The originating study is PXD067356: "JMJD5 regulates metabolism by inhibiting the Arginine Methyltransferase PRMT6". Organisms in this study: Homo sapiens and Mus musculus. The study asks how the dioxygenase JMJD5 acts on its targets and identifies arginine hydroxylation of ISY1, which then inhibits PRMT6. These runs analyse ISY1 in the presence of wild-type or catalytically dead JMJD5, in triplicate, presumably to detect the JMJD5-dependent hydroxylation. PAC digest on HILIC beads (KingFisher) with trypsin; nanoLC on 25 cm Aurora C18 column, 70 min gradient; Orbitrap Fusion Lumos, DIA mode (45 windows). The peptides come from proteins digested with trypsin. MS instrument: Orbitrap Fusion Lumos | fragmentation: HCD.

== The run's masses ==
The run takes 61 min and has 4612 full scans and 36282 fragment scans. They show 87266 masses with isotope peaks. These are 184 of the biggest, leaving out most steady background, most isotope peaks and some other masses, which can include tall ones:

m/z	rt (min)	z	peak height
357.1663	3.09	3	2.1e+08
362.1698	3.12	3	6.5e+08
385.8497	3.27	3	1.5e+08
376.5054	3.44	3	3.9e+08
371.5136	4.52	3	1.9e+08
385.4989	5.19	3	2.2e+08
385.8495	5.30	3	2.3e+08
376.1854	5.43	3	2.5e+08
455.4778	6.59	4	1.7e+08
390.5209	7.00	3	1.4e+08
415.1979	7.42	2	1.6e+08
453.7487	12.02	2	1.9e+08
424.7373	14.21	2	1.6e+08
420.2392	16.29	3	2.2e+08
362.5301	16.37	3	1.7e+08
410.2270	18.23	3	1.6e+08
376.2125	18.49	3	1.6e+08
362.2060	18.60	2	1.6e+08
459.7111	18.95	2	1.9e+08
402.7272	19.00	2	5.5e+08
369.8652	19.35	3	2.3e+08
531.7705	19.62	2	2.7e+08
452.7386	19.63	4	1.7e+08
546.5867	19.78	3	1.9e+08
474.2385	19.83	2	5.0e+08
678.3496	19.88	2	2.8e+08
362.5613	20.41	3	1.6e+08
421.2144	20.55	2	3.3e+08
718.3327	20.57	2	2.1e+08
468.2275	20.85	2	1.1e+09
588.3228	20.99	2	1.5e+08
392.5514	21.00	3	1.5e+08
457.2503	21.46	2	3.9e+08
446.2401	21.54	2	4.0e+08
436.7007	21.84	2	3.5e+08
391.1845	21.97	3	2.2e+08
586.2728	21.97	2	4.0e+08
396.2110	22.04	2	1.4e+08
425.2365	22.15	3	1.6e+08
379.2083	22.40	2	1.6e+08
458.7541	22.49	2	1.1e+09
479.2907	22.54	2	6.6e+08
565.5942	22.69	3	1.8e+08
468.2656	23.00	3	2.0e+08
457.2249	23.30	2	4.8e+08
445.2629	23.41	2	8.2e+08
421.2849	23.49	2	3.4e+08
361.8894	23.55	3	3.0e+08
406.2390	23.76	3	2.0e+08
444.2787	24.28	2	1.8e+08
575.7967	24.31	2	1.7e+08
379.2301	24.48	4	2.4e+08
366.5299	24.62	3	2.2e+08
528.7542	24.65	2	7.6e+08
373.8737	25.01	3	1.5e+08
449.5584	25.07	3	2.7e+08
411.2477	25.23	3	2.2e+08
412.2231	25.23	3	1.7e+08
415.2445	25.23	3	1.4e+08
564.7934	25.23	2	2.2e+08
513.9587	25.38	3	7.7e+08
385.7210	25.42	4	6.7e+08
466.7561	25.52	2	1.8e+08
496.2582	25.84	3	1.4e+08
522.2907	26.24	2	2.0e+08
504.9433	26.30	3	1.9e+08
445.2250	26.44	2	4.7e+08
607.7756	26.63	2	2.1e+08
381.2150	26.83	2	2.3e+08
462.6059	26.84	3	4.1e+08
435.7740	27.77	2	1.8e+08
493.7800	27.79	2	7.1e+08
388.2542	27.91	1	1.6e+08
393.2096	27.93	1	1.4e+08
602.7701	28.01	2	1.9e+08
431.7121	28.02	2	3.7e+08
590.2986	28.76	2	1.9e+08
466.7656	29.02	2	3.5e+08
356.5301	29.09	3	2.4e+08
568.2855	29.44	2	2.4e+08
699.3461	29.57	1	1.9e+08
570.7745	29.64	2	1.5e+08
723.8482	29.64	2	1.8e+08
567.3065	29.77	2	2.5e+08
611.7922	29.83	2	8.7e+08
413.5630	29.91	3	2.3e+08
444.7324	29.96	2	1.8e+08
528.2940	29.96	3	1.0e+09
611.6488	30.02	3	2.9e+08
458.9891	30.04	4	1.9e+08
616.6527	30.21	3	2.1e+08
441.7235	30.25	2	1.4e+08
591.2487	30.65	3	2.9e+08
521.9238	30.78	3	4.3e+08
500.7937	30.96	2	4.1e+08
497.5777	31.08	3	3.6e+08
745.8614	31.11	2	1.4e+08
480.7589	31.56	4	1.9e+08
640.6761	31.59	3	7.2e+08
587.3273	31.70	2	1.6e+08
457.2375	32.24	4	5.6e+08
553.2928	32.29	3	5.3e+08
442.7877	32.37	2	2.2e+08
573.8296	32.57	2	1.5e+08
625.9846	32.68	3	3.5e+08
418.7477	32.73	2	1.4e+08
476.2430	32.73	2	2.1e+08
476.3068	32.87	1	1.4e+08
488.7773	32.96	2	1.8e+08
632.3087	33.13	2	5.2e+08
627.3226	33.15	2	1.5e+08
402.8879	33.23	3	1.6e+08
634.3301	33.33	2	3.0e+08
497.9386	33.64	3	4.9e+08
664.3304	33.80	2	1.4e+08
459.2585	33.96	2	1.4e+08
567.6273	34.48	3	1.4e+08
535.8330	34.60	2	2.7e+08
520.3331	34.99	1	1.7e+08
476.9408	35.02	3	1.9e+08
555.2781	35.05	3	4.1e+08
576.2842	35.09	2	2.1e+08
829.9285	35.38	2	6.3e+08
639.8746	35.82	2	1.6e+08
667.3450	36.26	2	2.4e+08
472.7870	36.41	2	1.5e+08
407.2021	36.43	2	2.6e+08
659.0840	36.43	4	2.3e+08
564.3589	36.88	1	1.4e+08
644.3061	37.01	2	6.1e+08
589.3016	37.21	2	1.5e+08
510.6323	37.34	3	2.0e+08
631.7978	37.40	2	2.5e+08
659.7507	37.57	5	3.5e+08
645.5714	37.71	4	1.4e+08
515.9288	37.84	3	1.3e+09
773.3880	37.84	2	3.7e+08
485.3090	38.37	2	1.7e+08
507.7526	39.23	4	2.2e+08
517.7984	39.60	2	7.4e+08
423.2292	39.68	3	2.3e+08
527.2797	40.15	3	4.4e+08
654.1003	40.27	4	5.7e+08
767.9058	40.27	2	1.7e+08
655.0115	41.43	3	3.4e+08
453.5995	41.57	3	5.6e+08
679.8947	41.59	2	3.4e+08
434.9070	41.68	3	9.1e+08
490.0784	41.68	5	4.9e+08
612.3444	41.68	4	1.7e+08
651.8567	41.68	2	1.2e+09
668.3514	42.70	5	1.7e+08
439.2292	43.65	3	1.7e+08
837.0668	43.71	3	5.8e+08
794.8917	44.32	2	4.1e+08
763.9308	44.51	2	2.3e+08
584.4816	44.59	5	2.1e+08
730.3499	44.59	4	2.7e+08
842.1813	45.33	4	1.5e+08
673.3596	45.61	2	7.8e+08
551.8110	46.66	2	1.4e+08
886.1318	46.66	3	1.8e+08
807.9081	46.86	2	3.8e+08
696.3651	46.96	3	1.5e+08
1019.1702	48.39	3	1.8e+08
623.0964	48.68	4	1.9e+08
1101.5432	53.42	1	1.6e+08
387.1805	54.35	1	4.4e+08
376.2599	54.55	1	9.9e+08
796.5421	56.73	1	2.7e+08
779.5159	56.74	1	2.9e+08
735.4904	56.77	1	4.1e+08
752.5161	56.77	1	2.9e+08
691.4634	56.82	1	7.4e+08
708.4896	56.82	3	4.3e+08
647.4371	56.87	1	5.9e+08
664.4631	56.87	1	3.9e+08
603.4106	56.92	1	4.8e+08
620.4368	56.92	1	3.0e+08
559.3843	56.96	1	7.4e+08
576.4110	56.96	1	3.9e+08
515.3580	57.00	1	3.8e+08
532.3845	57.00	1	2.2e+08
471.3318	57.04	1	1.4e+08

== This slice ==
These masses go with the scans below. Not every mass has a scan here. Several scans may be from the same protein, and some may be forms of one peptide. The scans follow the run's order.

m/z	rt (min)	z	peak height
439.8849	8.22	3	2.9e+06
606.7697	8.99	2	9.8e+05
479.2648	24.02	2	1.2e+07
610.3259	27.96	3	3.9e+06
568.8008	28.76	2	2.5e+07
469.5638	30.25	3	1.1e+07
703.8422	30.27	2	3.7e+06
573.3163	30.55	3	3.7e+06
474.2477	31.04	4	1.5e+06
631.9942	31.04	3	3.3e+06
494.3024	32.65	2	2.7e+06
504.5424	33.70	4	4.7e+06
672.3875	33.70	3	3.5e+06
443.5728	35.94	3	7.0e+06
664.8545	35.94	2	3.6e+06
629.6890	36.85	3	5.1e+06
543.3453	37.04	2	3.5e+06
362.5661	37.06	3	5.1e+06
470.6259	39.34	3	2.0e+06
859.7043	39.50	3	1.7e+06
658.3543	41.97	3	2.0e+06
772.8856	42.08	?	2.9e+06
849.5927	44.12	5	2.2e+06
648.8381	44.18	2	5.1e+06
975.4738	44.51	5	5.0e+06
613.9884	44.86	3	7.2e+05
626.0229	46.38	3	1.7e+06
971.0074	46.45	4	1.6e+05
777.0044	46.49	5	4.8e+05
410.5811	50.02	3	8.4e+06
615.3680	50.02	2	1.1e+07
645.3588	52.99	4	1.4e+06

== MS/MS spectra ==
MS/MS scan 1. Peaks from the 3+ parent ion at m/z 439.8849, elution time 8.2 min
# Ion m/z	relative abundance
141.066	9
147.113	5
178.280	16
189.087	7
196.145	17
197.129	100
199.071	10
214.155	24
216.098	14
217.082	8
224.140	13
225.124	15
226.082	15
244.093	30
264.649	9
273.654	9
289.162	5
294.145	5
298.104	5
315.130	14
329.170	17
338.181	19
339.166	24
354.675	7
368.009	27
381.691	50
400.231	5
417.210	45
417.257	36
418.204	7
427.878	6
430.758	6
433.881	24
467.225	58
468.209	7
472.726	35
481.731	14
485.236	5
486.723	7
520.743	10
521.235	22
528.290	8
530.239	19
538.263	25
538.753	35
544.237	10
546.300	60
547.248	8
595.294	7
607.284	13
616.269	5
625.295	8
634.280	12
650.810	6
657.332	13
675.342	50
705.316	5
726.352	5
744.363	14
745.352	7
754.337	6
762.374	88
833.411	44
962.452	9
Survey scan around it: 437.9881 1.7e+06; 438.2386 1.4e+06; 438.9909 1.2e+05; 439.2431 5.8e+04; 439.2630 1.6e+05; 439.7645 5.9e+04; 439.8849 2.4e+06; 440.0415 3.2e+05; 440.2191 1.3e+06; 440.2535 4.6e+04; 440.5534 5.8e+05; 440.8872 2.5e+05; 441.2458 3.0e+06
Likeliest peptide: QLNEASEENRK, 99%
Source protein: Coiled-coil domain-containing protein 138 (CCDC138, Q96M89)
Identified fragments:
147.113 → y1
189.087 → internal-SE-28
199.071 → internal-SE-18
214.155 → a2
216.098 → internal-NE-28
217.082 → internal-SE
224.140 → b2-18
225.124 → b2-17
226.082 → internal-NE-18
244.093 → internal-NE
264.649 → y4-18^2
273.654 → y4^2
315.130 → internal-NEA
329.170 → y5-18^2
339.166 → b3-17
381.691 → y6^2
400.231 → y3-17
417.210 → y7^2
417.257 → y3
433.881 → precursor-18^3
467.225 → b4-18
468.209 → b4-17
472.726 → y8-18^2
481.731 → y8^2
485.236 → b4
528.290 → y4-18
530.239 → y9-17^2
538.263 → b5-18
538.753 → y9^2
546.300 → y4
595.294 → y10^2
625.295 → b6-18
657.332 → y5-18
675.342 → y5
744.363 → y6-18
745.352 → y6-17
754.337 → b7-18
762.374 → y6
833.411 → y7
962.452 → y8

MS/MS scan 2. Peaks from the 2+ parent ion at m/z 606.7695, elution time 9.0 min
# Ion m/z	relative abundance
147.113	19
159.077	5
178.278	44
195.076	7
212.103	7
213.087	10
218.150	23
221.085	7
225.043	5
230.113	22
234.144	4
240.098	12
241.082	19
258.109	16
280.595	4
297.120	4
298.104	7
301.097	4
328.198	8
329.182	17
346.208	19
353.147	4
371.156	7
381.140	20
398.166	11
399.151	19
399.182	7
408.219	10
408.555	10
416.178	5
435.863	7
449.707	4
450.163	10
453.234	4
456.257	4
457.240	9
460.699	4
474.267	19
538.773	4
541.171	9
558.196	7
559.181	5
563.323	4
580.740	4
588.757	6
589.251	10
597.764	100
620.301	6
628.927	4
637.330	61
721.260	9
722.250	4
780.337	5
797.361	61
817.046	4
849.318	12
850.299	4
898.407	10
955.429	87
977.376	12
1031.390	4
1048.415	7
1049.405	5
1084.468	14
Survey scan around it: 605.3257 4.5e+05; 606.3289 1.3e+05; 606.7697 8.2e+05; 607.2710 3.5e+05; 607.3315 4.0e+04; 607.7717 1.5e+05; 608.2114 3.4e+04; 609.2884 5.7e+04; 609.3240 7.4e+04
Likeliest peptide: QEGTC[Carbamidomethyl]YQQAK, 99%
Source protein: Cell division control protein 6 homolog (CDC6, Q99741)
Identified fragments:
147.113 → y1
159.077 → internal-GT
218.150 → y2
230.113 → a2
240.098 → b2-18
241.082 → b2-17
258.109 → b2
297.120 → b3-18
298.104 → b3-17
328.198 → y3-18
329.182 → y3-17
346.208 → y3
398.166 → b4-18
399.151 → b4-17
399.182 → y6^2
416.178 → b4
449.707 → y7^2
456.257 → y4-18
457.240 → y4-17
474.267 → y4
558.196 → b5-18
559.181 → b5-17
597.764 → precursor-18^2
620.301 → y5-17
637.330 → y5
721.260 → b6-18
722.250 → b6-17
780.337 → y6-17
797.361 → y6
849.318 → b7-18
850.299 → b7-17
898.407 → y7
955.429 → y8
977.376 → b8-18
1048.415 → b9-18
1049.405 → b9-17
1084.468 → y9

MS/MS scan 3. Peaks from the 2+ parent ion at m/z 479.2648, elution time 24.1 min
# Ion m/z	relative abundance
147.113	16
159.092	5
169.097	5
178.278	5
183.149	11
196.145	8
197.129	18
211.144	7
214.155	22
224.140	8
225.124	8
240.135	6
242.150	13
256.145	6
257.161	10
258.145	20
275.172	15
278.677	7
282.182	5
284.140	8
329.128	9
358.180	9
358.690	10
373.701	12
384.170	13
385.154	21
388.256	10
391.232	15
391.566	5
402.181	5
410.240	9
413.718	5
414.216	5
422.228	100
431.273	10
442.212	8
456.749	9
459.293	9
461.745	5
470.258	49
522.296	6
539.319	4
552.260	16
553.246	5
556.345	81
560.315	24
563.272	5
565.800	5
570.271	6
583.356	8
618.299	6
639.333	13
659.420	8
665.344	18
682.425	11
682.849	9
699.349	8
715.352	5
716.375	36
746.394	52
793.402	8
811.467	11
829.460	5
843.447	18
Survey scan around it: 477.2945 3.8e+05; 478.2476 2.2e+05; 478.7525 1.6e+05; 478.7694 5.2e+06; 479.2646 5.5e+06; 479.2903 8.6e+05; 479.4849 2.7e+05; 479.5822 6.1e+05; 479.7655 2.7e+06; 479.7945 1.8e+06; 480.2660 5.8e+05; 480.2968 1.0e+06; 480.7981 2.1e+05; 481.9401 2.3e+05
Likeliest peptide: QLC[Carbamidomethyl]PAIQK, 99%
Source protein: mRNA-decapping enzyme 1B (DCP1B, Q8IZD4)
Identified fragments:
147.113 → y1
169.097 → internal-PA
214.155 → a2
224.140 → b2-18
225.124 → b2-17
242.150 → b2
257.161 → y2-18
258.145 → y2-17
275.172 → y2
278.677 → y5^2
282.182 → internal-PAI
329.128 → internal-C[Carbamidomethyl]PA
358.690 → y6^2
384.170 → b3-18
385.154 → b3-17
388.256 → y3
402.181 → b3
410.240 → internal-PAIQ
442.212 → internal-LC[Carbamidomethyl]PA
459.293 → y4
470.258 → precursor-18^2
539.319 → y5-17
552.260 → b5-18
553.246 → b5-17
556.345 → y5
570.271 → b5
665.344 → b6-18
699.349 → y6-17
716.375 → y6
793.402 → b7-18
829.460 → y7
Looks chimeric with: LPWEQRK, 2+, precursor 478.77. Ions: b2 211.144, y3 431.273, y4 560.315, y5 746.394, y6 843.447

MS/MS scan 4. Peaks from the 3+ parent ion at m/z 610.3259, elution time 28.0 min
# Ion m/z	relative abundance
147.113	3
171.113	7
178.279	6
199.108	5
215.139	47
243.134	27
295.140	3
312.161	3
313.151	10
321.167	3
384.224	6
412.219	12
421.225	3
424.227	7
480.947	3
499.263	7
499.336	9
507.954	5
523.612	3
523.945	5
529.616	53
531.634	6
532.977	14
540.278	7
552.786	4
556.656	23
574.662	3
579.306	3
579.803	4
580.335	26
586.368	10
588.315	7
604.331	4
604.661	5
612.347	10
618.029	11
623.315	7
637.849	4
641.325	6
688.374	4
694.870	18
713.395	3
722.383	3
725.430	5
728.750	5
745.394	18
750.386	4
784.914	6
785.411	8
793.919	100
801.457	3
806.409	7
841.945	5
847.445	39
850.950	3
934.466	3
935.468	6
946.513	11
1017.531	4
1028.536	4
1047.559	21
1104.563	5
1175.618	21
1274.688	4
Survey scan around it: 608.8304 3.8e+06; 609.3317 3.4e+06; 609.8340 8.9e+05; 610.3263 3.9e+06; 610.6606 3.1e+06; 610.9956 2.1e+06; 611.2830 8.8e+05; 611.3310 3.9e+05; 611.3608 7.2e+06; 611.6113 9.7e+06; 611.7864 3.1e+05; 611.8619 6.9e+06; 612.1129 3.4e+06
Likeliest peptide: LEPTNVQTVTC[Carbamidomethyl]SPRVK, 99%
Source protein: Cell division control protein 6 homolog (CDC6, Q99741)
Identified fragments:
147.113 → y1
171.113 → internal-PT-28
199.108 → internal-PT
215.139 → a2
243.134 → b2
295.140 → internal-PTN-18
313.151 → internal-PTN
412.219 → internal-PTNV
424.227 → y7^2
499.336 → y4
529.616 → y14^3
540.278 → internal-PTNVQ
579.306 → y10-18^2
579.803 → y10-17^2
586.368 → y5
588.315 → y10^2
637.849 → y11^2
641.325 → internal-PTNVQT
694.870 → y12^2
745.394 → y13^2
784.914 → y14-18^2
785.411 → y14-17^2
793.919 → y14^2
847.445 → y7
946.513 → y8
1047.559 → y9
1175.618 → y10
1274.688 → y11

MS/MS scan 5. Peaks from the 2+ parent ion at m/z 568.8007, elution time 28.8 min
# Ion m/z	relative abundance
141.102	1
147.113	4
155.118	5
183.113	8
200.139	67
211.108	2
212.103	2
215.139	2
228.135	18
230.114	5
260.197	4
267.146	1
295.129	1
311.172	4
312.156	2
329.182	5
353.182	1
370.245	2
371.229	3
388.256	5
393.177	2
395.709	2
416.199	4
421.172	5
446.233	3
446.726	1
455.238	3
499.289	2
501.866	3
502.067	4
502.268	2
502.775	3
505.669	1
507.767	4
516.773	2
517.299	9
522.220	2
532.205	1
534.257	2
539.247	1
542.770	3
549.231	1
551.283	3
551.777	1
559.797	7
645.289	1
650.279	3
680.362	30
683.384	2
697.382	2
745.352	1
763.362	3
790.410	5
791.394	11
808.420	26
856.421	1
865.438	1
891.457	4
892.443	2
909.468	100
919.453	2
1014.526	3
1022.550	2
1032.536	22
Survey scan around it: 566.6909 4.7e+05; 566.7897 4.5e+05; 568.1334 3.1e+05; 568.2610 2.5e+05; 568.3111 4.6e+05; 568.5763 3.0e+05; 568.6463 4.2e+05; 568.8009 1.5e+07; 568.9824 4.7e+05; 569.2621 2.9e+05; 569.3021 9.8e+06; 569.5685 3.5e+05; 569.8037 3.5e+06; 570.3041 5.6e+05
Likeliest peptide: NLTQYEQLK, 99%
Source protein: mRNA-decapping enzyme 1B (DCP1B, Q8IZD4)
Identified fragments:
147.113 → y1
200.139 → a2
211.108 → b2-17
212.103 → internal-TQ-18
215.139 → internal-LT
228.135 → b2
230.114 → internal-TQ
260.197 → y2
311.172 → b3-18
312.156 → b3-17
329.182 → b3
370.245 → y3-18
371.229 → y3-17
388.256 → y3
393.177 → internal-TQY
395.709 → y6-18^2
421.172 → internal-QYE
446.233 → y7-18^2
446.726 → y7-17^2
455.238 → y7^2
499.289 → y4-18
502.775 → y8-18^2
517.299 → y4
522.220 → internal-TQYE
534.257 → internal-YEQL
549.231 → internal-QYEQ
559.797 → precursor-18^2
680.362 → y5
790.410 → y6-18
791.394 → y6-17
808.420 → y6
891.457 → y7-18
892.443 → y7-17
909.468 → y7
1022.550 → y8

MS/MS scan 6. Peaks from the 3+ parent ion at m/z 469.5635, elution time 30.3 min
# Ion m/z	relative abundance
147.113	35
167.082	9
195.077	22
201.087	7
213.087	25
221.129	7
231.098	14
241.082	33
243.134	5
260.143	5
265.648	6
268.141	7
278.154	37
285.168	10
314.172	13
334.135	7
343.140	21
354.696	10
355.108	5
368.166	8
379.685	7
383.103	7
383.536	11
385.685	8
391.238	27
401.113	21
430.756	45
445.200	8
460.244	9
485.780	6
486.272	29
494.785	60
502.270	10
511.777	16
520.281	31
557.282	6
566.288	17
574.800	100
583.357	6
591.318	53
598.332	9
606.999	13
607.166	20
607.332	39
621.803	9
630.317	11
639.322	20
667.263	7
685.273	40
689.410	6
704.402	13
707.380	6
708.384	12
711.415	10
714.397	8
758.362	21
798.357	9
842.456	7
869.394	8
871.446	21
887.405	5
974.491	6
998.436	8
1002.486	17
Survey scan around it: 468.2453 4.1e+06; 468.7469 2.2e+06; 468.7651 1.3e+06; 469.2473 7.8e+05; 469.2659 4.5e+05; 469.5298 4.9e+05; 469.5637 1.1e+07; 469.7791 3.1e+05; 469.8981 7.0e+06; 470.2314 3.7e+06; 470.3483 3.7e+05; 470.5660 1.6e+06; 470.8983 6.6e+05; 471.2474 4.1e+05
Likeliest peptide: EEC[Carbamidomethyl]QRIAELMK, 99%
Source protein: mRNA-decapping enzyme 1B (DCP1B, Q8IZD4)
Identified fragments:
147.113 → y1
201.087 → internal-AE
231.098 → a2
241.082 → b2-18
243.134 → internal-EL
260.143 → y2-18
278.154 → y2
285.168 → internal-QR
314.172 → internal-IAE
343.140 → b5-18^2
383.536 → y9^3
391.238 → y3
401.113 → b3-18
430.756 → y7^2
445.200 → internal-C[Carbamidomethyl]QR
485.780 → y8-18^2
486.272 → y8-17^2
494.785 → y8^2
502.270 → y4-18
520.281 → y4
566.288 → y9-17^2
574.800 → y9^2
591.318 → y5
630.317 → y10-18^2
639.322 → y10^2
685.273 → b5-18
704.402 → y6
798.357 → b6-18
869.394 → b7-18
887.405 → b7
998.436 → b8-18

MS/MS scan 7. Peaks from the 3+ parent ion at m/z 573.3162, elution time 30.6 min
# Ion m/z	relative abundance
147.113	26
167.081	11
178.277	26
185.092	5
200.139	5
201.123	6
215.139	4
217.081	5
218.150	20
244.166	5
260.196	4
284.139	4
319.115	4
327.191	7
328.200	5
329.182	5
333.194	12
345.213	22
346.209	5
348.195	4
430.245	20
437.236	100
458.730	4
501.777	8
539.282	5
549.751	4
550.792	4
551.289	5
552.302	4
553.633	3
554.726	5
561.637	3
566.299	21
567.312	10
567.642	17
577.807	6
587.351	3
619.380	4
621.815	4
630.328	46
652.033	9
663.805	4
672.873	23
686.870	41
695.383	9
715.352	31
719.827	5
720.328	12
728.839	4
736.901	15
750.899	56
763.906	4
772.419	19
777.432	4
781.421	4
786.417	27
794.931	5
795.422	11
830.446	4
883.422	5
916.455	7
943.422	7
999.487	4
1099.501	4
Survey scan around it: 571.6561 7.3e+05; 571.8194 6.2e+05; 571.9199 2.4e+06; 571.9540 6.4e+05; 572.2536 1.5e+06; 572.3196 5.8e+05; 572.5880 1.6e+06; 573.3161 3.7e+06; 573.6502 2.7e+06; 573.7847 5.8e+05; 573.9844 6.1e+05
Likeliest peptide: RTQLREAFEQLQAK, 99%
Source protein: Outer kinetochore KNL1 complex subunit ZWINT (ZWINT, O95229)
Identified fragments:
147.113 → y1
200.139 → y2-18
201.123 → y2-17
218.150 → y2
328.200 → b5^2
329.182 → y3-17
346.209 → y3
501.777 → b8^2
566.299 → b9^2
567.312 → precursor-18^3
567.642 → precursor-17^3
587.351 → y5
621.815 → b10-17^2
630.328 → b10^2
686.870 → b11^2
750.899 → b12^2
772.419 → y13-18^2
781.421 → y13^2
786.417 → b13^2

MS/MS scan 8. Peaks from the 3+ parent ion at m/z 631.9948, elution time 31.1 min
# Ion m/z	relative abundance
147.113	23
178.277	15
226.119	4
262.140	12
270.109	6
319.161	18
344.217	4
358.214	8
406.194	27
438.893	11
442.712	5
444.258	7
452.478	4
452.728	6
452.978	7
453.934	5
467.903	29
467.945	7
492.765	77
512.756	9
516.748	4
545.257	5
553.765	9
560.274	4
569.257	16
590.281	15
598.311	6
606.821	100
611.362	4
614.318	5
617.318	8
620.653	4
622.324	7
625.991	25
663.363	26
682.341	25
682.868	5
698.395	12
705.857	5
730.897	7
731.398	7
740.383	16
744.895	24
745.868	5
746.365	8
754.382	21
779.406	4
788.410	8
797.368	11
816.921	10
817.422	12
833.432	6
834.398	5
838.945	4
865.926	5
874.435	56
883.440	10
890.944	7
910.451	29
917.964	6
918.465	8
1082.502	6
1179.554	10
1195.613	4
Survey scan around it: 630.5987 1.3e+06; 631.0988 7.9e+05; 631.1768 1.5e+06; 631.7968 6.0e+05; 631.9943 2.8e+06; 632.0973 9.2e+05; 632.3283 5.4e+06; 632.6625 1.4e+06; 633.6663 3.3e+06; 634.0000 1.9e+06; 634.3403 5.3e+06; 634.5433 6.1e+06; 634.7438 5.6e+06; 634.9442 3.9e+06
Likeliest peptide: RRTLTSPGDLDIYSGDK, 99%
Source protein: Coiled-coil domain-containing protein 138 (CCDC138, Q96M89)
Identified fragments:
147.113 → y1
262.140 → y2
270.109 → internal-PGD
319.161 → y3
358.214 → b6^2
406.194 → y4
492.765 → b9^2
569.257 → y5
590.281 → y11^2
598.311 → b11-17^2
606.821 → b11^2
611.362 → b5-17
625.991 → precursor-18^3
663.363 → b12^2
682.341 → y6
698.395 → b6-17
744.895 → b13^2
779.406 → b14-18^2
788.410 → b14^2
797.368 → y7
816.921 → b15^2
817.422 → b15^2+i
865.926 → b16-17^2
874.435 → b16^2
910.451 → y8
1082.502 → y10
1179.554 → y11
1195.613 → b11-17

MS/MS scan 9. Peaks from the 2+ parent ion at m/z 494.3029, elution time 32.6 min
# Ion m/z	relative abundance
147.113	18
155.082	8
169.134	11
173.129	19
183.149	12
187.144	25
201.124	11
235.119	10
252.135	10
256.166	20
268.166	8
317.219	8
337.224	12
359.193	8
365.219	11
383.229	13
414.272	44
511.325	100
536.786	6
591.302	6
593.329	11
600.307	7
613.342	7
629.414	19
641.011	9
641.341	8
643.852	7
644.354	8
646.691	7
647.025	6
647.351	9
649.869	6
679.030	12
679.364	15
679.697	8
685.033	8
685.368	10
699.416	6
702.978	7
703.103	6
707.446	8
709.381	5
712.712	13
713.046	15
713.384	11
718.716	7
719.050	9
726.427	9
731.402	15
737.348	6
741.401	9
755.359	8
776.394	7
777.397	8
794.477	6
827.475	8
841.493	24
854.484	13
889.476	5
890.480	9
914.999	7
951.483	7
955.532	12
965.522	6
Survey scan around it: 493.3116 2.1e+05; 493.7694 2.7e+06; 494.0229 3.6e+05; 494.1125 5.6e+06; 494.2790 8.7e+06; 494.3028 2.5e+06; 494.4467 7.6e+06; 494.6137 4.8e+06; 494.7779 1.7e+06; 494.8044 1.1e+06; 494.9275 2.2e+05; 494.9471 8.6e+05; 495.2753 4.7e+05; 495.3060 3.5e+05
Likeliest peptide: none found
Part of the spectrum fits: VTLTRGGLQQPPHLPAGPHAHSPVPPGIK, 6+, precursor 494.11. Ions: y1 147.113, b2 201.124, y3 317.219, y4 414.272, y5 511.325, y7 707.446, y8 794.477

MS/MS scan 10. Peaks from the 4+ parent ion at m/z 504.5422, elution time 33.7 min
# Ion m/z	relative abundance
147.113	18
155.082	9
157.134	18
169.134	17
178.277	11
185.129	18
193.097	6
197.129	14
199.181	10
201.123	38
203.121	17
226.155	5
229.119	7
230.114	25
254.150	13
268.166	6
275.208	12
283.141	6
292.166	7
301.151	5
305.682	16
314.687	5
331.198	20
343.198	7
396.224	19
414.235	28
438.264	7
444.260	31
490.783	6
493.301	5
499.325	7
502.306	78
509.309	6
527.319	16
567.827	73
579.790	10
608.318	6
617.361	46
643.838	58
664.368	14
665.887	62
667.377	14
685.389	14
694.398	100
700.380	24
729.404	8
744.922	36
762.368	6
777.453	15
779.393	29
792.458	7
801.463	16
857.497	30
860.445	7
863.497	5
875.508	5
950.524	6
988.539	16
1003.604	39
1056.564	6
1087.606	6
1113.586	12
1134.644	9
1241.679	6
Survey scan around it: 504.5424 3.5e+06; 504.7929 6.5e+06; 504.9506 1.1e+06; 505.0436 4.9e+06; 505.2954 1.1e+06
Likeliest peptide: LATQLTGPVMPVRNVYKK, 99%
Source protein: Large ribosomal subunit protein eL13 (RPL13, P26373)
Identified fragments:
147.113 → y1
155.082 → internal-GP
157.134 → a2
169.134 → internal-PV-28
185.129 → b2
197.129 → internal-PV
230.114 → internal-TQ
254.150 → internal-GPV
268.166 → b3-18
275.208 → y2
283.141 → internal-ATQ-18
292.166 → internal-YK
301.151 → internal-ATQ
343.198 → internal-TQL
396.224 → b4-18
414.235 → b4
444.260 → y11^3
499.325 → a5
502.306 → y8^2
509.309 → b5-18
527.319 → b5
567.827 → y9^2
617.361 → y10^2
665.887 → y11^2
667.377 → b7-18
685.389 → b7
694.398 → y12^2
729.404 → internal-PVRNVY
744.922 → y13^2
792.458 → y14-18^2
801.463 → y14^2
863.497 → b9-18
1003.604 → y8
1134.644 → y9

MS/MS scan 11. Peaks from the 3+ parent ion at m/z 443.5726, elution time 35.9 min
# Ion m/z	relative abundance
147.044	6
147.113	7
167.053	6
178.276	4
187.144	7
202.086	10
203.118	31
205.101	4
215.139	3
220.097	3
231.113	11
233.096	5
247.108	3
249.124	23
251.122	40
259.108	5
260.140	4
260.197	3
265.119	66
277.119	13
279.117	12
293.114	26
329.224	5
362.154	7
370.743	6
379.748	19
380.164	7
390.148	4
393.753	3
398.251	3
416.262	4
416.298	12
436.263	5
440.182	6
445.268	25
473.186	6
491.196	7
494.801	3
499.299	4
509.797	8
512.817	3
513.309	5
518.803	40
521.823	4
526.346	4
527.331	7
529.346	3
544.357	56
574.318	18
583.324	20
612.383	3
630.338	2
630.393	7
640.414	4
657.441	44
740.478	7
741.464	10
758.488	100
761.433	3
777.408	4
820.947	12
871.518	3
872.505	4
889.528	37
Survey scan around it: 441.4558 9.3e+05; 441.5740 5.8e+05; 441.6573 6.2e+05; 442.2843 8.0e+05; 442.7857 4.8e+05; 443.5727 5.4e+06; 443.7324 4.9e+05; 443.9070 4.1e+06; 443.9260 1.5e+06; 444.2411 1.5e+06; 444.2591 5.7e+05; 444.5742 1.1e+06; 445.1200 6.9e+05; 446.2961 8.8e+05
Likeliest peptide: YEFMTIQRLK, 99%
Source protein: Coiled-coil domain-containing protein 138 (CCDC138, Q96M89)
Identified fragments:
147.113 → y1
187.144 → internal-TI-28
205.101 → internal-MT-28
215.139 → internal-TI
233.096 → internal-MT
249.124 → internal-EF-28
251.122 → internal-FM-28
259.108 → internal-EF-18
260.197 → y2
265.119 → a2
277.119 → internal-EF
279.117 → internal-FM
293.114 → b2
329.224 → y5^2
362.154 → internal-FMT-18
370.743 → y6-18^2
379.748 → y6^2
380.164 → internal-FMT
398.251 → internal-IQR
416.298 → y3
436.263 → y7-18^2
440.182 → b3
445.268 → y7^2
499.299 → internal-TIQR
509.797 → y8-18^2
518.803 → y8^2
526.346 → y4-18
527.331 → y4-17
544.357 → y4
574.318 → y9-18^2
583.324 → y9^2
640.414 → y5-17
657.441 → y5
740.478 → y6-18
741.464 → y6-17
758.488 → y6
871.518 → y7-18
872.505 → y7-17
889.528 → y7

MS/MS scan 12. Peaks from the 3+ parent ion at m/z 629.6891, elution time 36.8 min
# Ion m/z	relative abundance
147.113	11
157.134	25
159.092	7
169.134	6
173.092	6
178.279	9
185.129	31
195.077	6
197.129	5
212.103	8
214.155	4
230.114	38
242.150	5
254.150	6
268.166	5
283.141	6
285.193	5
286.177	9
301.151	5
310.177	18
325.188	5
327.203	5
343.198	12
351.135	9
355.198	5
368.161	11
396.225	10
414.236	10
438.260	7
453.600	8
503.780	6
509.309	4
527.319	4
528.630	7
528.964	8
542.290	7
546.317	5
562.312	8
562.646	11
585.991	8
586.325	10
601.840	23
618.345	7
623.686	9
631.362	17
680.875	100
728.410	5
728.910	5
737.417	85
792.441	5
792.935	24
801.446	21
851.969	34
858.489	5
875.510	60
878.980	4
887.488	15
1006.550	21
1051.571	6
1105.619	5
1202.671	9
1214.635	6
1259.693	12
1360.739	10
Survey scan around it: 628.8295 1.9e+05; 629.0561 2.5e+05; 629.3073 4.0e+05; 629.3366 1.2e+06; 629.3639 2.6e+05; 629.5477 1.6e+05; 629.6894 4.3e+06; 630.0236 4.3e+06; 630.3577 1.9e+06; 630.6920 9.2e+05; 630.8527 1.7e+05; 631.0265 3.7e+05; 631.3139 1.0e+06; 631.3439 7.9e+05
Against scan 10, the neutral mass is about 128.09 Da lighter. Shared peaks include scan 10's b2, b4, b5 and y1. Shifted by that mass, divided by the ion's charge: scan 10's y8 to 875.510 (y7 here), y8^2 to 438.260 (y7^2 here), y9 to 1006.550 (y8 here), y9^2 to 503.780 (y8^2 here), y11^2 to 601.840 (y10^2 here).
Likeliest peptide: LATQLTGPVMPVRNVYK, 99%
Source protein: Large ribosomal subunit protein eL13 (RPL13, P26373)
Identified fragments:
147.113 → y1
157.134 → a2
169.134 → internal-PV-28
173.092 → internal-AT
185.129 → b2
197.129 → internal-PV
212.103 → internal-TQ-18
214.155 → internal-QL-28
230.114 → internal-TQ
242.150 → internal-QL
254.150 → internal-GPV
268.166 → b3-18
283.141 → internal-ATQ-18
286.177 → b3
301.151 → internal-ATQ
310.177 → y2
325.188 → internal-TQL-18
343.198 → internal-TQL
355.198 → internal-TGPV
396.225 → b4-18
414.236 → b4
438.260 → y7^2
503.780 → y8^2
509.309 → b5-18
527.319 → b5
601.840 → y10^2
623.686 → precursor-18^3
680.875 → y12^2
728.410 → y13-18^2
728.910 → y13-17^2
737.417 → y13^2
792.441 → y14-18^2
792.935 → y14-17^2
801.446 → y14^2
851.969 → y15^2
858.489 → y7-17
875.510 → y7
878.980 → y16-17^2
887.488 → y16^2
1006.550 → y8
1105.619 → y9
1202.671 → y10
1259.693 → y11
1360.739 → y12

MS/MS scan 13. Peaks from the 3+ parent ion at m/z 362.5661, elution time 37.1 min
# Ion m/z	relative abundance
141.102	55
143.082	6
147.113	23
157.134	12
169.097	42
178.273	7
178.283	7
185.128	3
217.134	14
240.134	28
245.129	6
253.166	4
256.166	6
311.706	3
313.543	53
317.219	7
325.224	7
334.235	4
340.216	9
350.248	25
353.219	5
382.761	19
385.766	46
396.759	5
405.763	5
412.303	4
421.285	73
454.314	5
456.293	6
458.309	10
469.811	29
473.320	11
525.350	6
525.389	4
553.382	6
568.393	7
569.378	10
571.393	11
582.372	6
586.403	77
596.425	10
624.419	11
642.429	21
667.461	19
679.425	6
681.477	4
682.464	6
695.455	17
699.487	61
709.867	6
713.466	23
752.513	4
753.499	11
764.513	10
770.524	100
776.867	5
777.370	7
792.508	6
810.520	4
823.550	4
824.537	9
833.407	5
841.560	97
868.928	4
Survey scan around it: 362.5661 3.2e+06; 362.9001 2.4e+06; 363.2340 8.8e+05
Likeliest peptide: FPAAILRGLK, 99%
Source protein: Probable ATP-dependent RNA helicase DDX41 (DDX41, Q9UJV9)
Identified fragments:
141.102 → internal-PA-28
143.082 → internal-AA
147.113 → y1
157.134 → internal-AI-28
169.097 → internal-PA
185.128 → internal-AI
217.134 → a2
240.134 → internal-PAA
245.129 → b2
256.166 → internal-AAI
313.543 → y9^3
317.219 → y3
350.248 → y6^2
353.219 → internal-PAAI
385.766 → y7^2
421.285 → y8^2
454.314 → internal-AILR
456.293 → y4-17
469.811 → y9^2
473.320 → y4
569.378 → y5-17
586.403 → y5
682.464 → y6-17
699.487 → y6
753.499 → y7-17
770.524 → y7
824.537 → y8-17
841.560 → y8

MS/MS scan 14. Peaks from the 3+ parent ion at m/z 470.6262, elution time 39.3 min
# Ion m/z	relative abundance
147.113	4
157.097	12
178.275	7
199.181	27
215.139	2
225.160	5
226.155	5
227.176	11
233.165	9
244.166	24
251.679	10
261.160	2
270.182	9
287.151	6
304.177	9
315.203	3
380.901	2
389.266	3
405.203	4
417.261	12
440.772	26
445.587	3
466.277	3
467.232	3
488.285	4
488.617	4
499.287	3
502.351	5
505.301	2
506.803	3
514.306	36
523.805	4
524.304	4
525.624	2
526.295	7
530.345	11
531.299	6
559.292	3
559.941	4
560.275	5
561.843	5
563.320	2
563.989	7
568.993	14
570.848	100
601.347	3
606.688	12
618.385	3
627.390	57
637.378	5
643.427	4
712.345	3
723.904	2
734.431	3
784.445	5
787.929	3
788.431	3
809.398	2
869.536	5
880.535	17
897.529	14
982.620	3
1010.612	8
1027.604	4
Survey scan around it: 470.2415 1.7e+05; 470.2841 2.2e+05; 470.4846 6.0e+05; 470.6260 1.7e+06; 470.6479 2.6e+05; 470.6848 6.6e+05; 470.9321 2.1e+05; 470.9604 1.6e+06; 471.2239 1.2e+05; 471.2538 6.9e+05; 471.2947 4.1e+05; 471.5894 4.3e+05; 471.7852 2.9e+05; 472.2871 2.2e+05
Likeliest peptide: [Carbamyl]-LILFPRKPSAPK, 85%
Source protein: Large ribosomal subunit protein eL13 (RPL13, P26373)
Identified fragments:
147.113 → y1
157.097 → b1
199.181 → internal-IL-28
226.155 → y2-18
227.176 → internal-IL
233.165 → internal-LF-28
244.166 → y2
261.160 → internal-LF
270.182 → b2
315.203 → y3
380.901 → y10^3
440.772 → y8^2
499.287 → y5
505.301 → y9-18^2
514.306 → y9^2
561.843 → y10-18^2
570.848 → y10^2
618.385 → y11-18^2
627.390 → b5
637.378 → internal-PRKPSA
880.535 → y8
1027.604 → y9

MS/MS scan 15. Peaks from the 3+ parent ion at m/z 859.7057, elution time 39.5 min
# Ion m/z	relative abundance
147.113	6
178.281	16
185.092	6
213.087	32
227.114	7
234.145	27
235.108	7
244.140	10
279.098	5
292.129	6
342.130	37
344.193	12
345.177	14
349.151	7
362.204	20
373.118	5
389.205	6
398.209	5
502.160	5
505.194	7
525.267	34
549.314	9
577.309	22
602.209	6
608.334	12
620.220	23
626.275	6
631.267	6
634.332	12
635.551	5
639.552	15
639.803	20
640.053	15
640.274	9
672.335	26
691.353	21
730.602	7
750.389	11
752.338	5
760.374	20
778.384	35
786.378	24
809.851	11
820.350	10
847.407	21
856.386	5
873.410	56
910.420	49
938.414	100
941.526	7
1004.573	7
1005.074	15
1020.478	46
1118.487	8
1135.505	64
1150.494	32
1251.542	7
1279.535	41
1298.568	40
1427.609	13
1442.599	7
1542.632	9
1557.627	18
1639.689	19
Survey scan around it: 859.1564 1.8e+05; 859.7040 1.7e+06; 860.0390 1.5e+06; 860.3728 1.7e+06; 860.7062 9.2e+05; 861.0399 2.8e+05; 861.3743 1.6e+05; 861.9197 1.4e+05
Likeliest peptide: SRYGLGGSC[Carbamidomethyl]PDEYDFSNFYQSK, 99%
Source protein: Coiled-coil domain-containing protein 138 (CCDC138, Q96M89)
Identified fragments:
147.113 → y1
185.092 → internal-PD-28
213.087 → internal-PD
227.114 → b2-17
234.145 → y2
235.108 → internal-FS
244.140 → b2
279.098 → internal-YD
292.129 → internal-YQ
342.130 → internal-PDE
344.193 → y3-18
345.177 → y3-17
349.151 → internal-FSN
362.204 → y3
373.118 → internal-C[Carbamidomethyl]PD
502.160 → internal-C[Carbamidomethyl]PDE
505.194 → internal-PDEY
525.267 → y4
549.314 → a5
577.309 → b5
620.220 → internal-PDEYD
631.267 → b12-18^2
634.332 → b6
640.274 → b12^2
672.335 → y5
691.353 → b7
750.389 → a8
760.374 → b8-18
778.384 → b8
786.378 → y6
820.350 → y13^2
856.386 → y7-17
873.410 → y7
910.420 → a9
938.414 → b9
1020.478 → y8
1118.487 → y9-17
1135.505 → y9
1150.494 → b11
1251.542 → a12
1279.535 → b12
1298.568 → y10
1427.609 → y11
1442.599 → b13
1542.632 → y12
1557.627 → b14
1639.689 → y13

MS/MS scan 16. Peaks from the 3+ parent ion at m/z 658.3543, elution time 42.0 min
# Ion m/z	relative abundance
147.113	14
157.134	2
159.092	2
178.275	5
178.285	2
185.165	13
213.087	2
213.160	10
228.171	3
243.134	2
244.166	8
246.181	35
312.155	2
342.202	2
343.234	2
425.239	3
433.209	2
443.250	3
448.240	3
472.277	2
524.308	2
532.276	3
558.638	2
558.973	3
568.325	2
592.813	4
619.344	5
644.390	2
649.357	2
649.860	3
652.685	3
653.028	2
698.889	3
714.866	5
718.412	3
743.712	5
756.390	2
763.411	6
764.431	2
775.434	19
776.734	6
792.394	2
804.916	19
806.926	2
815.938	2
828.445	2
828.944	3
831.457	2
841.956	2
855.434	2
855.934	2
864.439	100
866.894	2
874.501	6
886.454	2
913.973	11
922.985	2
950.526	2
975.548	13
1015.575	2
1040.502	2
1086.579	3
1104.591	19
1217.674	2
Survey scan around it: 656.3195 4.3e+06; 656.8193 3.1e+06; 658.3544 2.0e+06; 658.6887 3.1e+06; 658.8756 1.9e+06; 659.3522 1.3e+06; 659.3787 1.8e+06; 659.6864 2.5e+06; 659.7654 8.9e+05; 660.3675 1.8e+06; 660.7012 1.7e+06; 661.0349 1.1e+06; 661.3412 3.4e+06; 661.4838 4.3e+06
Likeliest peptide: ALDVC[Carbamidomethyl]RRAIEIVESDVK, 90%
Source protein: Cell division control protein 6 homolog (CDC6, Q99741)
Identified fragments:
147.113 → y1
157.134 → a2
228.171 → y2-18
243.134 → internal-IE
246.181 → y2
448.240 → y4
558.638 → y14^3
558.973 → y14^3+i
592.813 → b10^2
649.357 → b11^2
649.860 → b11^2+i
652.685 → precursor-17^3
698.889 → b12^2
763.411 → b13^2
806.926 → b14^2
828.445 → y14-18^2
828.944 → y14-17^2
855.434 → b15-18^2
855.934 → b15-17^2
864.439 → b15^2
886.454 → y15-17^2
913.973 → b16^2
Looks chimeric with: VLETVGVFEVPK, 2+, precursor 658.88. Ions: b2 213.160, y2 244.166, b3 342.202, y3 343.234, b4 443.250, y4 472.277, y5 619.344, y6 718.412, y7 775.434, y8 874.501, y9 975.548, y10 1104.591, y11 1217.674

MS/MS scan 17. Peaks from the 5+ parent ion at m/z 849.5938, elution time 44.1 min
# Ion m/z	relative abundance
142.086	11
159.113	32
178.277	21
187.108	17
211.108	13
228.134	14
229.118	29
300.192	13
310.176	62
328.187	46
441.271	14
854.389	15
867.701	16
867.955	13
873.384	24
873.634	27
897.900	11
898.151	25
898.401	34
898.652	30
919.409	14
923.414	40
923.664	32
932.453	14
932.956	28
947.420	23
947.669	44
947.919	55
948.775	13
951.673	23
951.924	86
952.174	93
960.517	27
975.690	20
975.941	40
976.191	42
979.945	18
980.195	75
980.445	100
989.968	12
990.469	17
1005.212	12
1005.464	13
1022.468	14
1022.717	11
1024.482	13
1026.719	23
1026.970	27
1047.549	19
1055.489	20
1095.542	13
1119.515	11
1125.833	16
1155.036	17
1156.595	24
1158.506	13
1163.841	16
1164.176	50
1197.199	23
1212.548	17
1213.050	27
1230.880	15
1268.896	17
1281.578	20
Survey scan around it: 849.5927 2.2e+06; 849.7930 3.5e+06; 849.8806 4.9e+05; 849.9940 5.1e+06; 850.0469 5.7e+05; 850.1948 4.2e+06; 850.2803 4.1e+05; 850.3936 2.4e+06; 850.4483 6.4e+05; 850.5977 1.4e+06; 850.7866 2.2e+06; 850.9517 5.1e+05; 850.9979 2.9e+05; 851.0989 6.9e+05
Likeliest peptide: [Acetyl]-VSVINTVDTSHEDMIHDAQMDYYGTRLATC[Carbamidomethyl]SSDRSVK, 90%
Source protein: Protein SEC13 homolog (SEC13, P55735)
Identified fragments:
142.086 → b1
211.108 → b2-18
229.118 → b2
300.192 → a3
310.176 → b3-18
328.187 → b3
441.271 → b4
854.389 → y22^3
932.453 → y16^2
932.956 → y16^2+i
989.968 → y17^2
990.469 → y17^2+i
1055.489 → y18^2
1119.515 → y19^2
1155.036 → y20^2
1163.841 → y30^3
1164.176 → y30^3+i
1212.548 → y21^2
1213.050 → y21^2+i

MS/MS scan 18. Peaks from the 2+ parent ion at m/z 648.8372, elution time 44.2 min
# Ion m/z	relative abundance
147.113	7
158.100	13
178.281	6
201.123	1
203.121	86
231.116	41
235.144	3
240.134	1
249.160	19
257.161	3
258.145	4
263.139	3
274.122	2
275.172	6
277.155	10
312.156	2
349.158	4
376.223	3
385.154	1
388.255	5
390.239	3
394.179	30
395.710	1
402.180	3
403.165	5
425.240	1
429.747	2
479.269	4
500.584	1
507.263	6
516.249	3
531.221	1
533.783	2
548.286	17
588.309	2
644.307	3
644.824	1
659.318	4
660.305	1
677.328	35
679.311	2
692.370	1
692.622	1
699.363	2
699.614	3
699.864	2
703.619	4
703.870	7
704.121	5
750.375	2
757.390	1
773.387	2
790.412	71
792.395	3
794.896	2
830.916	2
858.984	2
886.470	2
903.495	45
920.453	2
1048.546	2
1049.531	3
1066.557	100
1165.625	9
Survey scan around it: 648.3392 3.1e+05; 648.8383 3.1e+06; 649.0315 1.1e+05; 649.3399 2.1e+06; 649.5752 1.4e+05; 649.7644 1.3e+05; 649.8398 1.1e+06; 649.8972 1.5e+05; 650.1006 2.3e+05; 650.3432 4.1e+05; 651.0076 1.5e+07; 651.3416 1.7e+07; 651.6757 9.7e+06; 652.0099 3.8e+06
Likeliest peptide: MVYLLEC[Carbamidomethyl]LQK, 99%
Source protein: Probable ATP-dependent RNA helicase DDX41 (DDX41, Q9UJV9)
Identified fragments:
147.113 → y1
203.121 → a2
231.116 → b2
235.144 → internal-VY-28
249.160 → internal-YL-28
257.161 → y2-18
258.145 → y2-17
263.139 → internal-VY
274.122 → internal-C[Carbamidomethyl]L
275.172 → y2
277.155 → internal-YL
376.223 → internal-VYL
385.154 → internal-LEC[Carbamidomethyl]-18
388.255 → y3
390.239 → internal-YLL
394.179 → b3
395.710 → y6^2
402.180 → internal-C[Carbamidomethyl]LQ
403.165 → internal-LEC[Carbamidomethyl]
479.269 → a4
507.263 → b4
516.249 → internal-LLEC[Carbamidomethyl]
531.221 → internal-EC[Carbamidomethyl]LQ
533.783 → y8^2
548.286 → y4
659.318 → y5-18
660.305 → y5-17
677.328 → y5
773.387 → y6-17
790.412 → y6
886.470 → y7-17
903.495 → y7
1048.546 → y8-18
1049.531 → y8-17
1066.557 → y8
1165.625 → y9

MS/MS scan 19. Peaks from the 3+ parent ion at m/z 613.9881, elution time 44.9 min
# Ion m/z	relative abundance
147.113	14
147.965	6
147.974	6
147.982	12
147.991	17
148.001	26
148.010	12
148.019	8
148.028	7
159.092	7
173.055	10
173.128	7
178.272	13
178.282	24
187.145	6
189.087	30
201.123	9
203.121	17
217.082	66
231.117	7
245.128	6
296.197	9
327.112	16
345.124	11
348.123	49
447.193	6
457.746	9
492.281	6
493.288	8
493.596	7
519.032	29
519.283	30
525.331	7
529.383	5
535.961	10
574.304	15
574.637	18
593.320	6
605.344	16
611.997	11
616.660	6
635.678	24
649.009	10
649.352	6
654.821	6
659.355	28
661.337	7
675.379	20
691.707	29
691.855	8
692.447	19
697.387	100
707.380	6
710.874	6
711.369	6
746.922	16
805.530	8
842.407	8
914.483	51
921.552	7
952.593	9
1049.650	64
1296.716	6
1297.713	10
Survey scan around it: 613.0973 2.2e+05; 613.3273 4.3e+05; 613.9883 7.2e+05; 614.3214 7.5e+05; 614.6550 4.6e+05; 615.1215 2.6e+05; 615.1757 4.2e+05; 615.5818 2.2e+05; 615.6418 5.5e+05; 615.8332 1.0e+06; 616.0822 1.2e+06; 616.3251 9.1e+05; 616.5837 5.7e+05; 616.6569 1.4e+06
Likeliest peptide: SEMVPSC[Carbamidomethyl]PFIYIIRK, 99%
Source protein: Nuclear pore complex protein Nup85 (NUP85, Q9BW27)
Identified fragments:
147.113 → y1
189.087 → a2
217.082 → b2
327.112 → internal-PSC[Carbamidomethyl]-18
345.124 → internal-PSC[Carbamidomethyl]
348.123 → b3
447.193 → b4
525.331 → y8^2
529.383 → y4
605.344 → y9^2
692.447 → y5
697.387 → y11^2
746.922 → y12^2
805.530 → y6
952.593 → y7
1049.650 → y8
1296.716 → y10
1297.713 → y10+i

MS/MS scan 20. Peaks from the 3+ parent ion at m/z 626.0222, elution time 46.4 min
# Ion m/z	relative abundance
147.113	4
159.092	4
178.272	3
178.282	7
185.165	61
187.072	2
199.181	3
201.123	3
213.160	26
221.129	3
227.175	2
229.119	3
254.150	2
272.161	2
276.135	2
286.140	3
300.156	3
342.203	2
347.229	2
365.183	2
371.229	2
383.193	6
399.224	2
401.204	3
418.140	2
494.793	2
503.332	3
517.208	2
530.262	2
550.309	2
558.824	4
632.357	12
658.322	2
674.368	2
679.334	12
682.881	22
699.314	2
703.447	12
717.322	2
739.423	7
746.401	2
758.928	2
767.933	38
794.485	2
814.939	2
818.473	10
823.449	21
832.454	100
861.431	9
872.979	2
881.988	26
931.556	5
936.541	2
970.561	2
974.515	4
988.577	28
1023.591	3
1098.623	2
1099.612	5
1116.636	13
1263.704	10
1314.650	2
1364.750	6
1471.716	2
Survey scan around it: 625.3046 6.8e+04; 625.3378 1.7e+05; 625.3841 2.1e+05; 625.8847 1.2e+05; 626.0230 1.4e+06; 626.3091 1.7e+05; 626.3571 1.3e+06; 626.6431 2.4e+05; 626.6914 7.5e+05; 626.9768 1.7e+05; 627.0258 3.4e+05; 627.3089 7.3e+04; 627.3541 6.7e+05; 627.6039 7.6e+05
Likeliest peptide: IVEGLTFQGLDSLRSLK, 99%
Source protein: Leucine-rich repeats and immunoglobulin-like domains protein 2 (LRIG2, O94898)
Identified fragments:
147.113 → y1
185.165 → a2
187.072 → internal-EG
201.123 → internal-SL
213.160 → b2
229.119 → internal-VE
254.150 → internal-GLT-18
272.161 → internal-GLT
276.135 → internal-FQ
286.140 → internal-VEG
300.156 → internal-EGL
342.203 → b3
347.229 → y3
371.229 → a4
399.224 → b4
401.204 → internal-EGLT
494.793 → y9^2
503.332 → y4
550.309 → y10-17^2
558.824 → y10^2
632.357 → y11^2
674.368 → y12-17^2
682.881 → y12^2
703.447 → y6
739.423 → y13^2
758.928 → y14-18^2
767.933 → y14^2
818.473 → y7
823.449 → y15-18^2
832.454 → y15^2
872.979 → y16-18^2
881.988 → y16^2
931.556 → y8
970.561 → y9-18
988.577 → y9
1098.623 → y10-18
1099.612 → y10-17
1116.636 → y10
1263.704 → y11
1364.750 → y12

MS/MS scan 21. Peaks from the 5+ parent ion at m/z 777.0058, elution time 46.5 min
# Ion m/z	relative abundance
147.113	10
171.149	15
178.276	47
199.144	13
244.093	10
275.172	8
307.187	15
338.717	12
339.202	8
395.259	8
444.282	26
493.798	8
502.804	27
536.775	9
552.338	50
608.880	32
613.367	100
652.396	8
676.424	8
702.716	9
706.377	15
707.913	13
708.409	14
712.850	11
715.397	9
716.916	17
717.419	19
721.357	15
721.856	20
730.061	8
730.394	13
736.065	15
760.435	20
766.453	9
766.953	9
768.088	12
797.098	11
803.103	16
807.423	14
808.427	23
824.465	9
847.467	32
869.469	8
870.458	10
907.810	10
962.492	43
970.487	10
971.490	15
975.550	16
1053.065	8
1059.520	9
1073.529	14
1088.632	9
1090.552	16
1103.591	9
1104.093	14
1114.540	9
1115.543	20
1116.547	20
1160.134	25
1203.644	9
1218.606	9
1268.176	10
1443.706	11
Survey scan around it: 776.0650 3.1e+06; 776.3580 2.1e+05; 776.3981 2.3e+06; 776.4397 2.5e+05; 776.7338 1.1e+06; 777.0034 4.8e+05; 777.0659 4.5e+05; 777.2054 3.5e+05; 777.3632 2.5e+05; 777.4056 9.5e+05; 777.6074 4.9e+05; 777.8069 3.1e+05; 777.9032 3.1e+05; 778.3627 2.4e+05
Likeliest peptide: RVGLIHISQVISEVDGNRMTLSQEGAQDSFPLQQK, 99%
Source protein: Cell division control protein 6 homolog (CDC6, Q99741)
Identified fragments:
147.113 → y1
244.093 → internal-QD
275.172 → y2
307.187 → y5^2
338.717 → b6^2
339.202 → internal-PLQ
395.259 → b7^2
493.798 → b9-18^2
502.804 → b9^2
536.775 → y9-18^2
552.338 → b10^2
608.880 → b11^2
613.367 → y5
652.396 → b12^2
676.424 → b6
707.913 → b13-18^2
708.409 → b13-17^2
716.916 → b13^2
717.419 → b13^2+i
736.065 → b20^3
760.435 → y6
766.453 → b14^2
766.953 → b14^2+i
847.467 → y7
962.492 → y8
1053.065 → b19^2
1073.529 → y9-17
1090.552 → y9
1103.591 → b20^2
1104.093 → b20^2+i
1160.134 → b21^2
1203.644 → b22^2
1218.606 → y11
Looks chimeric with: VVLNMNLTPTQGSYTFDPVTK, 3+, precursor 775.73. Ions: b2 199.144, y4 444.282, y6 706.377, y7 807.423, y8 970.487, y10 1114.540

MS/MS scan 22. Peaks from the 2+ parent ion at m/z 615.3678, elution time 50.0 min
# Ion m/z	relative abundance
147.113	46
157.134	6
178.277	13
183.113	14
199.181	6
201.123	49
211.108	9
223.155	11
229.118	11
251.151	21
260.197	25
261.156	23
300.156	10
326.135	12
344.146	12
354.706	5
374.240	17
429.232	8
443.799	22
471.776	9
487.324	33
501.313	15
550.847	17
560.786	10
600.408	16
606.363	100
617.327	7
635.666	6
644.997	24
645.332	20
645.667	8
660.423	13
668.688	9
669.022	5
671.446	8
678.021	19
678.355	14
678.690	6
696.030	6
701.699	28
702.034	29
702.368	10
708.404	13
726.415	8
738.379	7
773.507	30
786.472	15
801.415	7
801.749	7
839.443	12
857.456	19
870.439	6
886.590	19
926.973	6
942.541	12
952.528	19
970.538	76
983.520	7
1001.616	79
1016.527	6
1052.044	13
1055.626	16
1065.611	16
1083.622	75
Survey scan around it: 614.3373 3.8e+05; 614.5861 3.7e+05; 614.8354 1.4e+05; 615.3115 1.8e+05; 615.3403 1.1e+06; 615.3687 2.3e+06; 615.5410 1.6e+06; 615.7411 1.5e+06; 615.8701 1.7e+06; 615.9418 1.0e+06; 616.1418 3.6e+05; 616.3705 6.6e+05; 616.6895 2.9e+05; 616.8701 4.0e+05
Likeliest peptide: EVDILRMLIK, 99%
Source protein: mRNA-decapping enzyme 1B (DCP1B, Q8IZD4)
Identified fragments:
147.113 → y1
201.123 → a2
211.108 → b2-18
229.118 → b2
260.197 → y2
326.135 → b3-18
344.146 → b3
354.706 → b6-18^2
429.232 → b7^2
443.799 → y7^2
501.313 → y8^2
550.847 → y9^2
606.363 → precursor-18^2
660.423 → y5
708.404 → b6-18
726.415 → b6
773.507 → y6
839.443 → b7-18
857.456 → b7
886.590 → y7
942.541 → a8
952.528 → b8-18
970.538 → b8
1001.616 → y8
1055.626 → a9
1065.611 → b9-18
1083.622 → b9

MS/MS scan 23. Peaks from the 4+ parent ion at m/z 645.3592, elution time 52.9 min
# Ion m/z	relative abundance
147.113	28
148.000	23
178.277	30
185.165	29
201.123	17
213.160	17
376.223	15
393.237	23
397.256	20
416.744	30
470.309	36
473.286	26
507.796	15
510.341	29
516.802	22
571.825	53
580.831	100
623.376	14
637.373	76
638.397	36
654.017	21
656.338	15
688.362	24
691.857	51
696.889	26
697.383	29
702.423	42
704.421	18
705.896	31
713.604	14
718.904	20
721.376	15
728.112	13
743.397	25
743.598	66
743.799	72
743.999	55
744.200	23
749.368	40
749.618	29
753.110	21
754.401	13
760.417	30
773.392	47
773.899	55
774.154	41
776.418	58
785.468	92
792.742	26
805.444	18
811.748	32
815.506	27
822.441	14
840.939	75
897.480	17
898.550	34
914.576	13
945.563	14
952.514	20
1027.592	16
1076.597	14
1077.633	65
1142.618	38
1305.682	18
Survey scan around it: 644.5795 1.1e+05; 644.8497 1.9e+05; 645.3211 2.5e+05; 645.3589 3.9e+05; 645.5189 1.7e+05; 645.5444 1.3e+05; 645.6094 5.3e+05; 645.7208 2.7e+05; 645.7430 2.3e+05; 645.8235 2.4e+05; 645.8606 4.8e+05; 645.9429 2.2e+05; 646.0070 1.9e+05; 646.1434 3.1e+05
Likeliest peptide: RSLLPHQISQIYDELFQIHLK, 99%
Source protein: Coiled-coil domain-containing protein 138 (CCDC138, Q96M89)
Identified fragments:
147.113 → y1
201.123 → internal-SL
393.237 → y6^2
397.256 → y3
416.744 → b7^2
470.309 → b4
473.286 → b8^2
507.796 → b9-18^2
510.341 → y4
516.802 → b9^2
580.831 → b10^2
637.373 → b11^2
638.397 → y5
704.421 → b6
718.904 → b12^2
776.418 → b13^2
785.468 → y6
840.939 → b14^2
897.480 → b15^2
898.550 → y7
945.563 → b8
1027.592 → y8
1142.618 → y9
1305.682 → y10

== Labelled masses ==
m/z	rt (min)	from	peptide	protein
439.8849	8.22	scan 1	QLNEASEENRK	CCDC138
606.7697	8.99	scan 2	QEGTC[Carbamidomethyl]YQQAK	CDC6
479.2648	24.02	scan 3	QLC[Carbamidomethyl]PAIQK	DCP1B
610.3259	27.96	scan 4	LEPTNVQTVTC[Carbamidomethyl]SPRVK	CDC6
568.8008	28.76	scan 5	NLTQYEQLK	DCP1B
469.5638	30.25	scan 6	EEC[Carbamidomethyl]QRIAELMK	DCP1B
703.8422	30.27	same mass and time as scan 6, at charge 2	EEC[Carbamidomethyl]QRIAELMK	DCP1B
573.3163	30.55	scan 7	RTQLREAFEQLQAK	ZWINT
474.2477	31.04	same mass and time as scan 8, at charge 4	RRTLTSPGDLDIYSGDK	CCDC138
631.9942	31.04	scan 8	RRTLTSPGDLDIYSGDK	CCDC138
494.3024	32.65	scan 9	unlabelled	-
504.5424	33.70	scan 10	LATQLTGPVMPVRNVYKK	RPL13
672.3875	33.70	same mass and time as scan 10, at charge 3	LATQLTGPVMPVRNVYKK	RPL13
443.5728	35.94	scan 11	YEFMTIQRLK	CCDC138
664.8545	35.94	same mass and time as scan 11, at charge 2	YEFMTIQRLK	CCDC138
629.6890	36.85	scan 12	LATQLTGPVMPVRNVYK	RPL13
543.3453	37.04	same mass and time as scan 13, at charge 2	FPAAILRGLK	DDX41
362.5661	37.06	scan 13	FPAAILRGLK	DDX41
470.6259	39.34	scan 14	[Carbamyl]-LILFPRKPSAPK	RPL13
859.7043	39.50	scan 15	SRYGLGGSC[Carbamidomethyl]PDEYDFSNFYQSK	CCDC138
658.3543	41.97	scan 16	ALDVC[Carbamidomethyl]RRAIEIVESDVK	CDC6
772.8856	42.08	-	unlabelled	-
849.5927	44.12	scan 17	[Acetyl]-VSVINTVDTSHEDMIHDAQMDYYGTRLATC[Carbamidomethyl]SSDRSVK	SEC13
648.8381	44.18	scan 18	MVYLLEC[Carbamidomethyl]LQK	DDX41
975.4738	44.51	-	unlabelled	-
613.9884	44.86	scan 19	SEMVPSC[Carbamidomethyl]PFIYIIRK	NUP85
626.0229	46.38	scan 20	IVEGLTFQGLDSLRSLK	LRIG2
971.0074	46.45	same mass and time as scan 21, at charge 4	RVGLIHISQVISEVDGNRMTLSQEGAQDSFPLQQK	CDC6
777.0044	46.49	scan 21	RVGLIHISQVISEVDGNRMTLSQEGAQDSFPLQQK	CDC6
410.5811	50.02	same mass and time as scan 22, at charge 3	EVDILRMLIK	DCP1B
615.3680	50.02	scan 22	EVDILRMLIK	DCP1B
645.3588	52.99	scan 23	RSLLPHQISQIYDELFQIHLK	CCDC138

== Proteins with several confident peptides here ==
- Scans 1, 8, 11, 15 and 23: 5 peptides of Coiled-coil domain-containing protein 138 (CCDC138, Q96M89). These scans cover residues 20-41, 44-60, 170-190, 285-295 and 314-323 of its 665 residues.
- Scans 2, 4, 16 and 21: 4 peptides of Cell division control protein 6 homolog (CDC6, Q99741). These scans cover residues 34-49, 152-161, 390-406 and 428-462 of its 560 residues.
- Scans 3, 5, 6 and 22: 4 peptides of mRNA-decapping enzyme 1B (DCP1B, Q8IZD4). These scans cover residues 118-137, 158-167 and 289-296 of its 617 residues.
- Scans 10, 12 and 14: 3 peptides of Large ribosomal subunit protein eL13 (RPL13, P26373). These scans cover residues 124-135 and 146-163 of its 211 residues.
- Scans 13 and 18: 2 peptides of Probable ATP-dependent RNA helicase DDX41 (DDX41, Q9UJV9). These scans cover residues 188-197 and 421-430 of its 622 residues.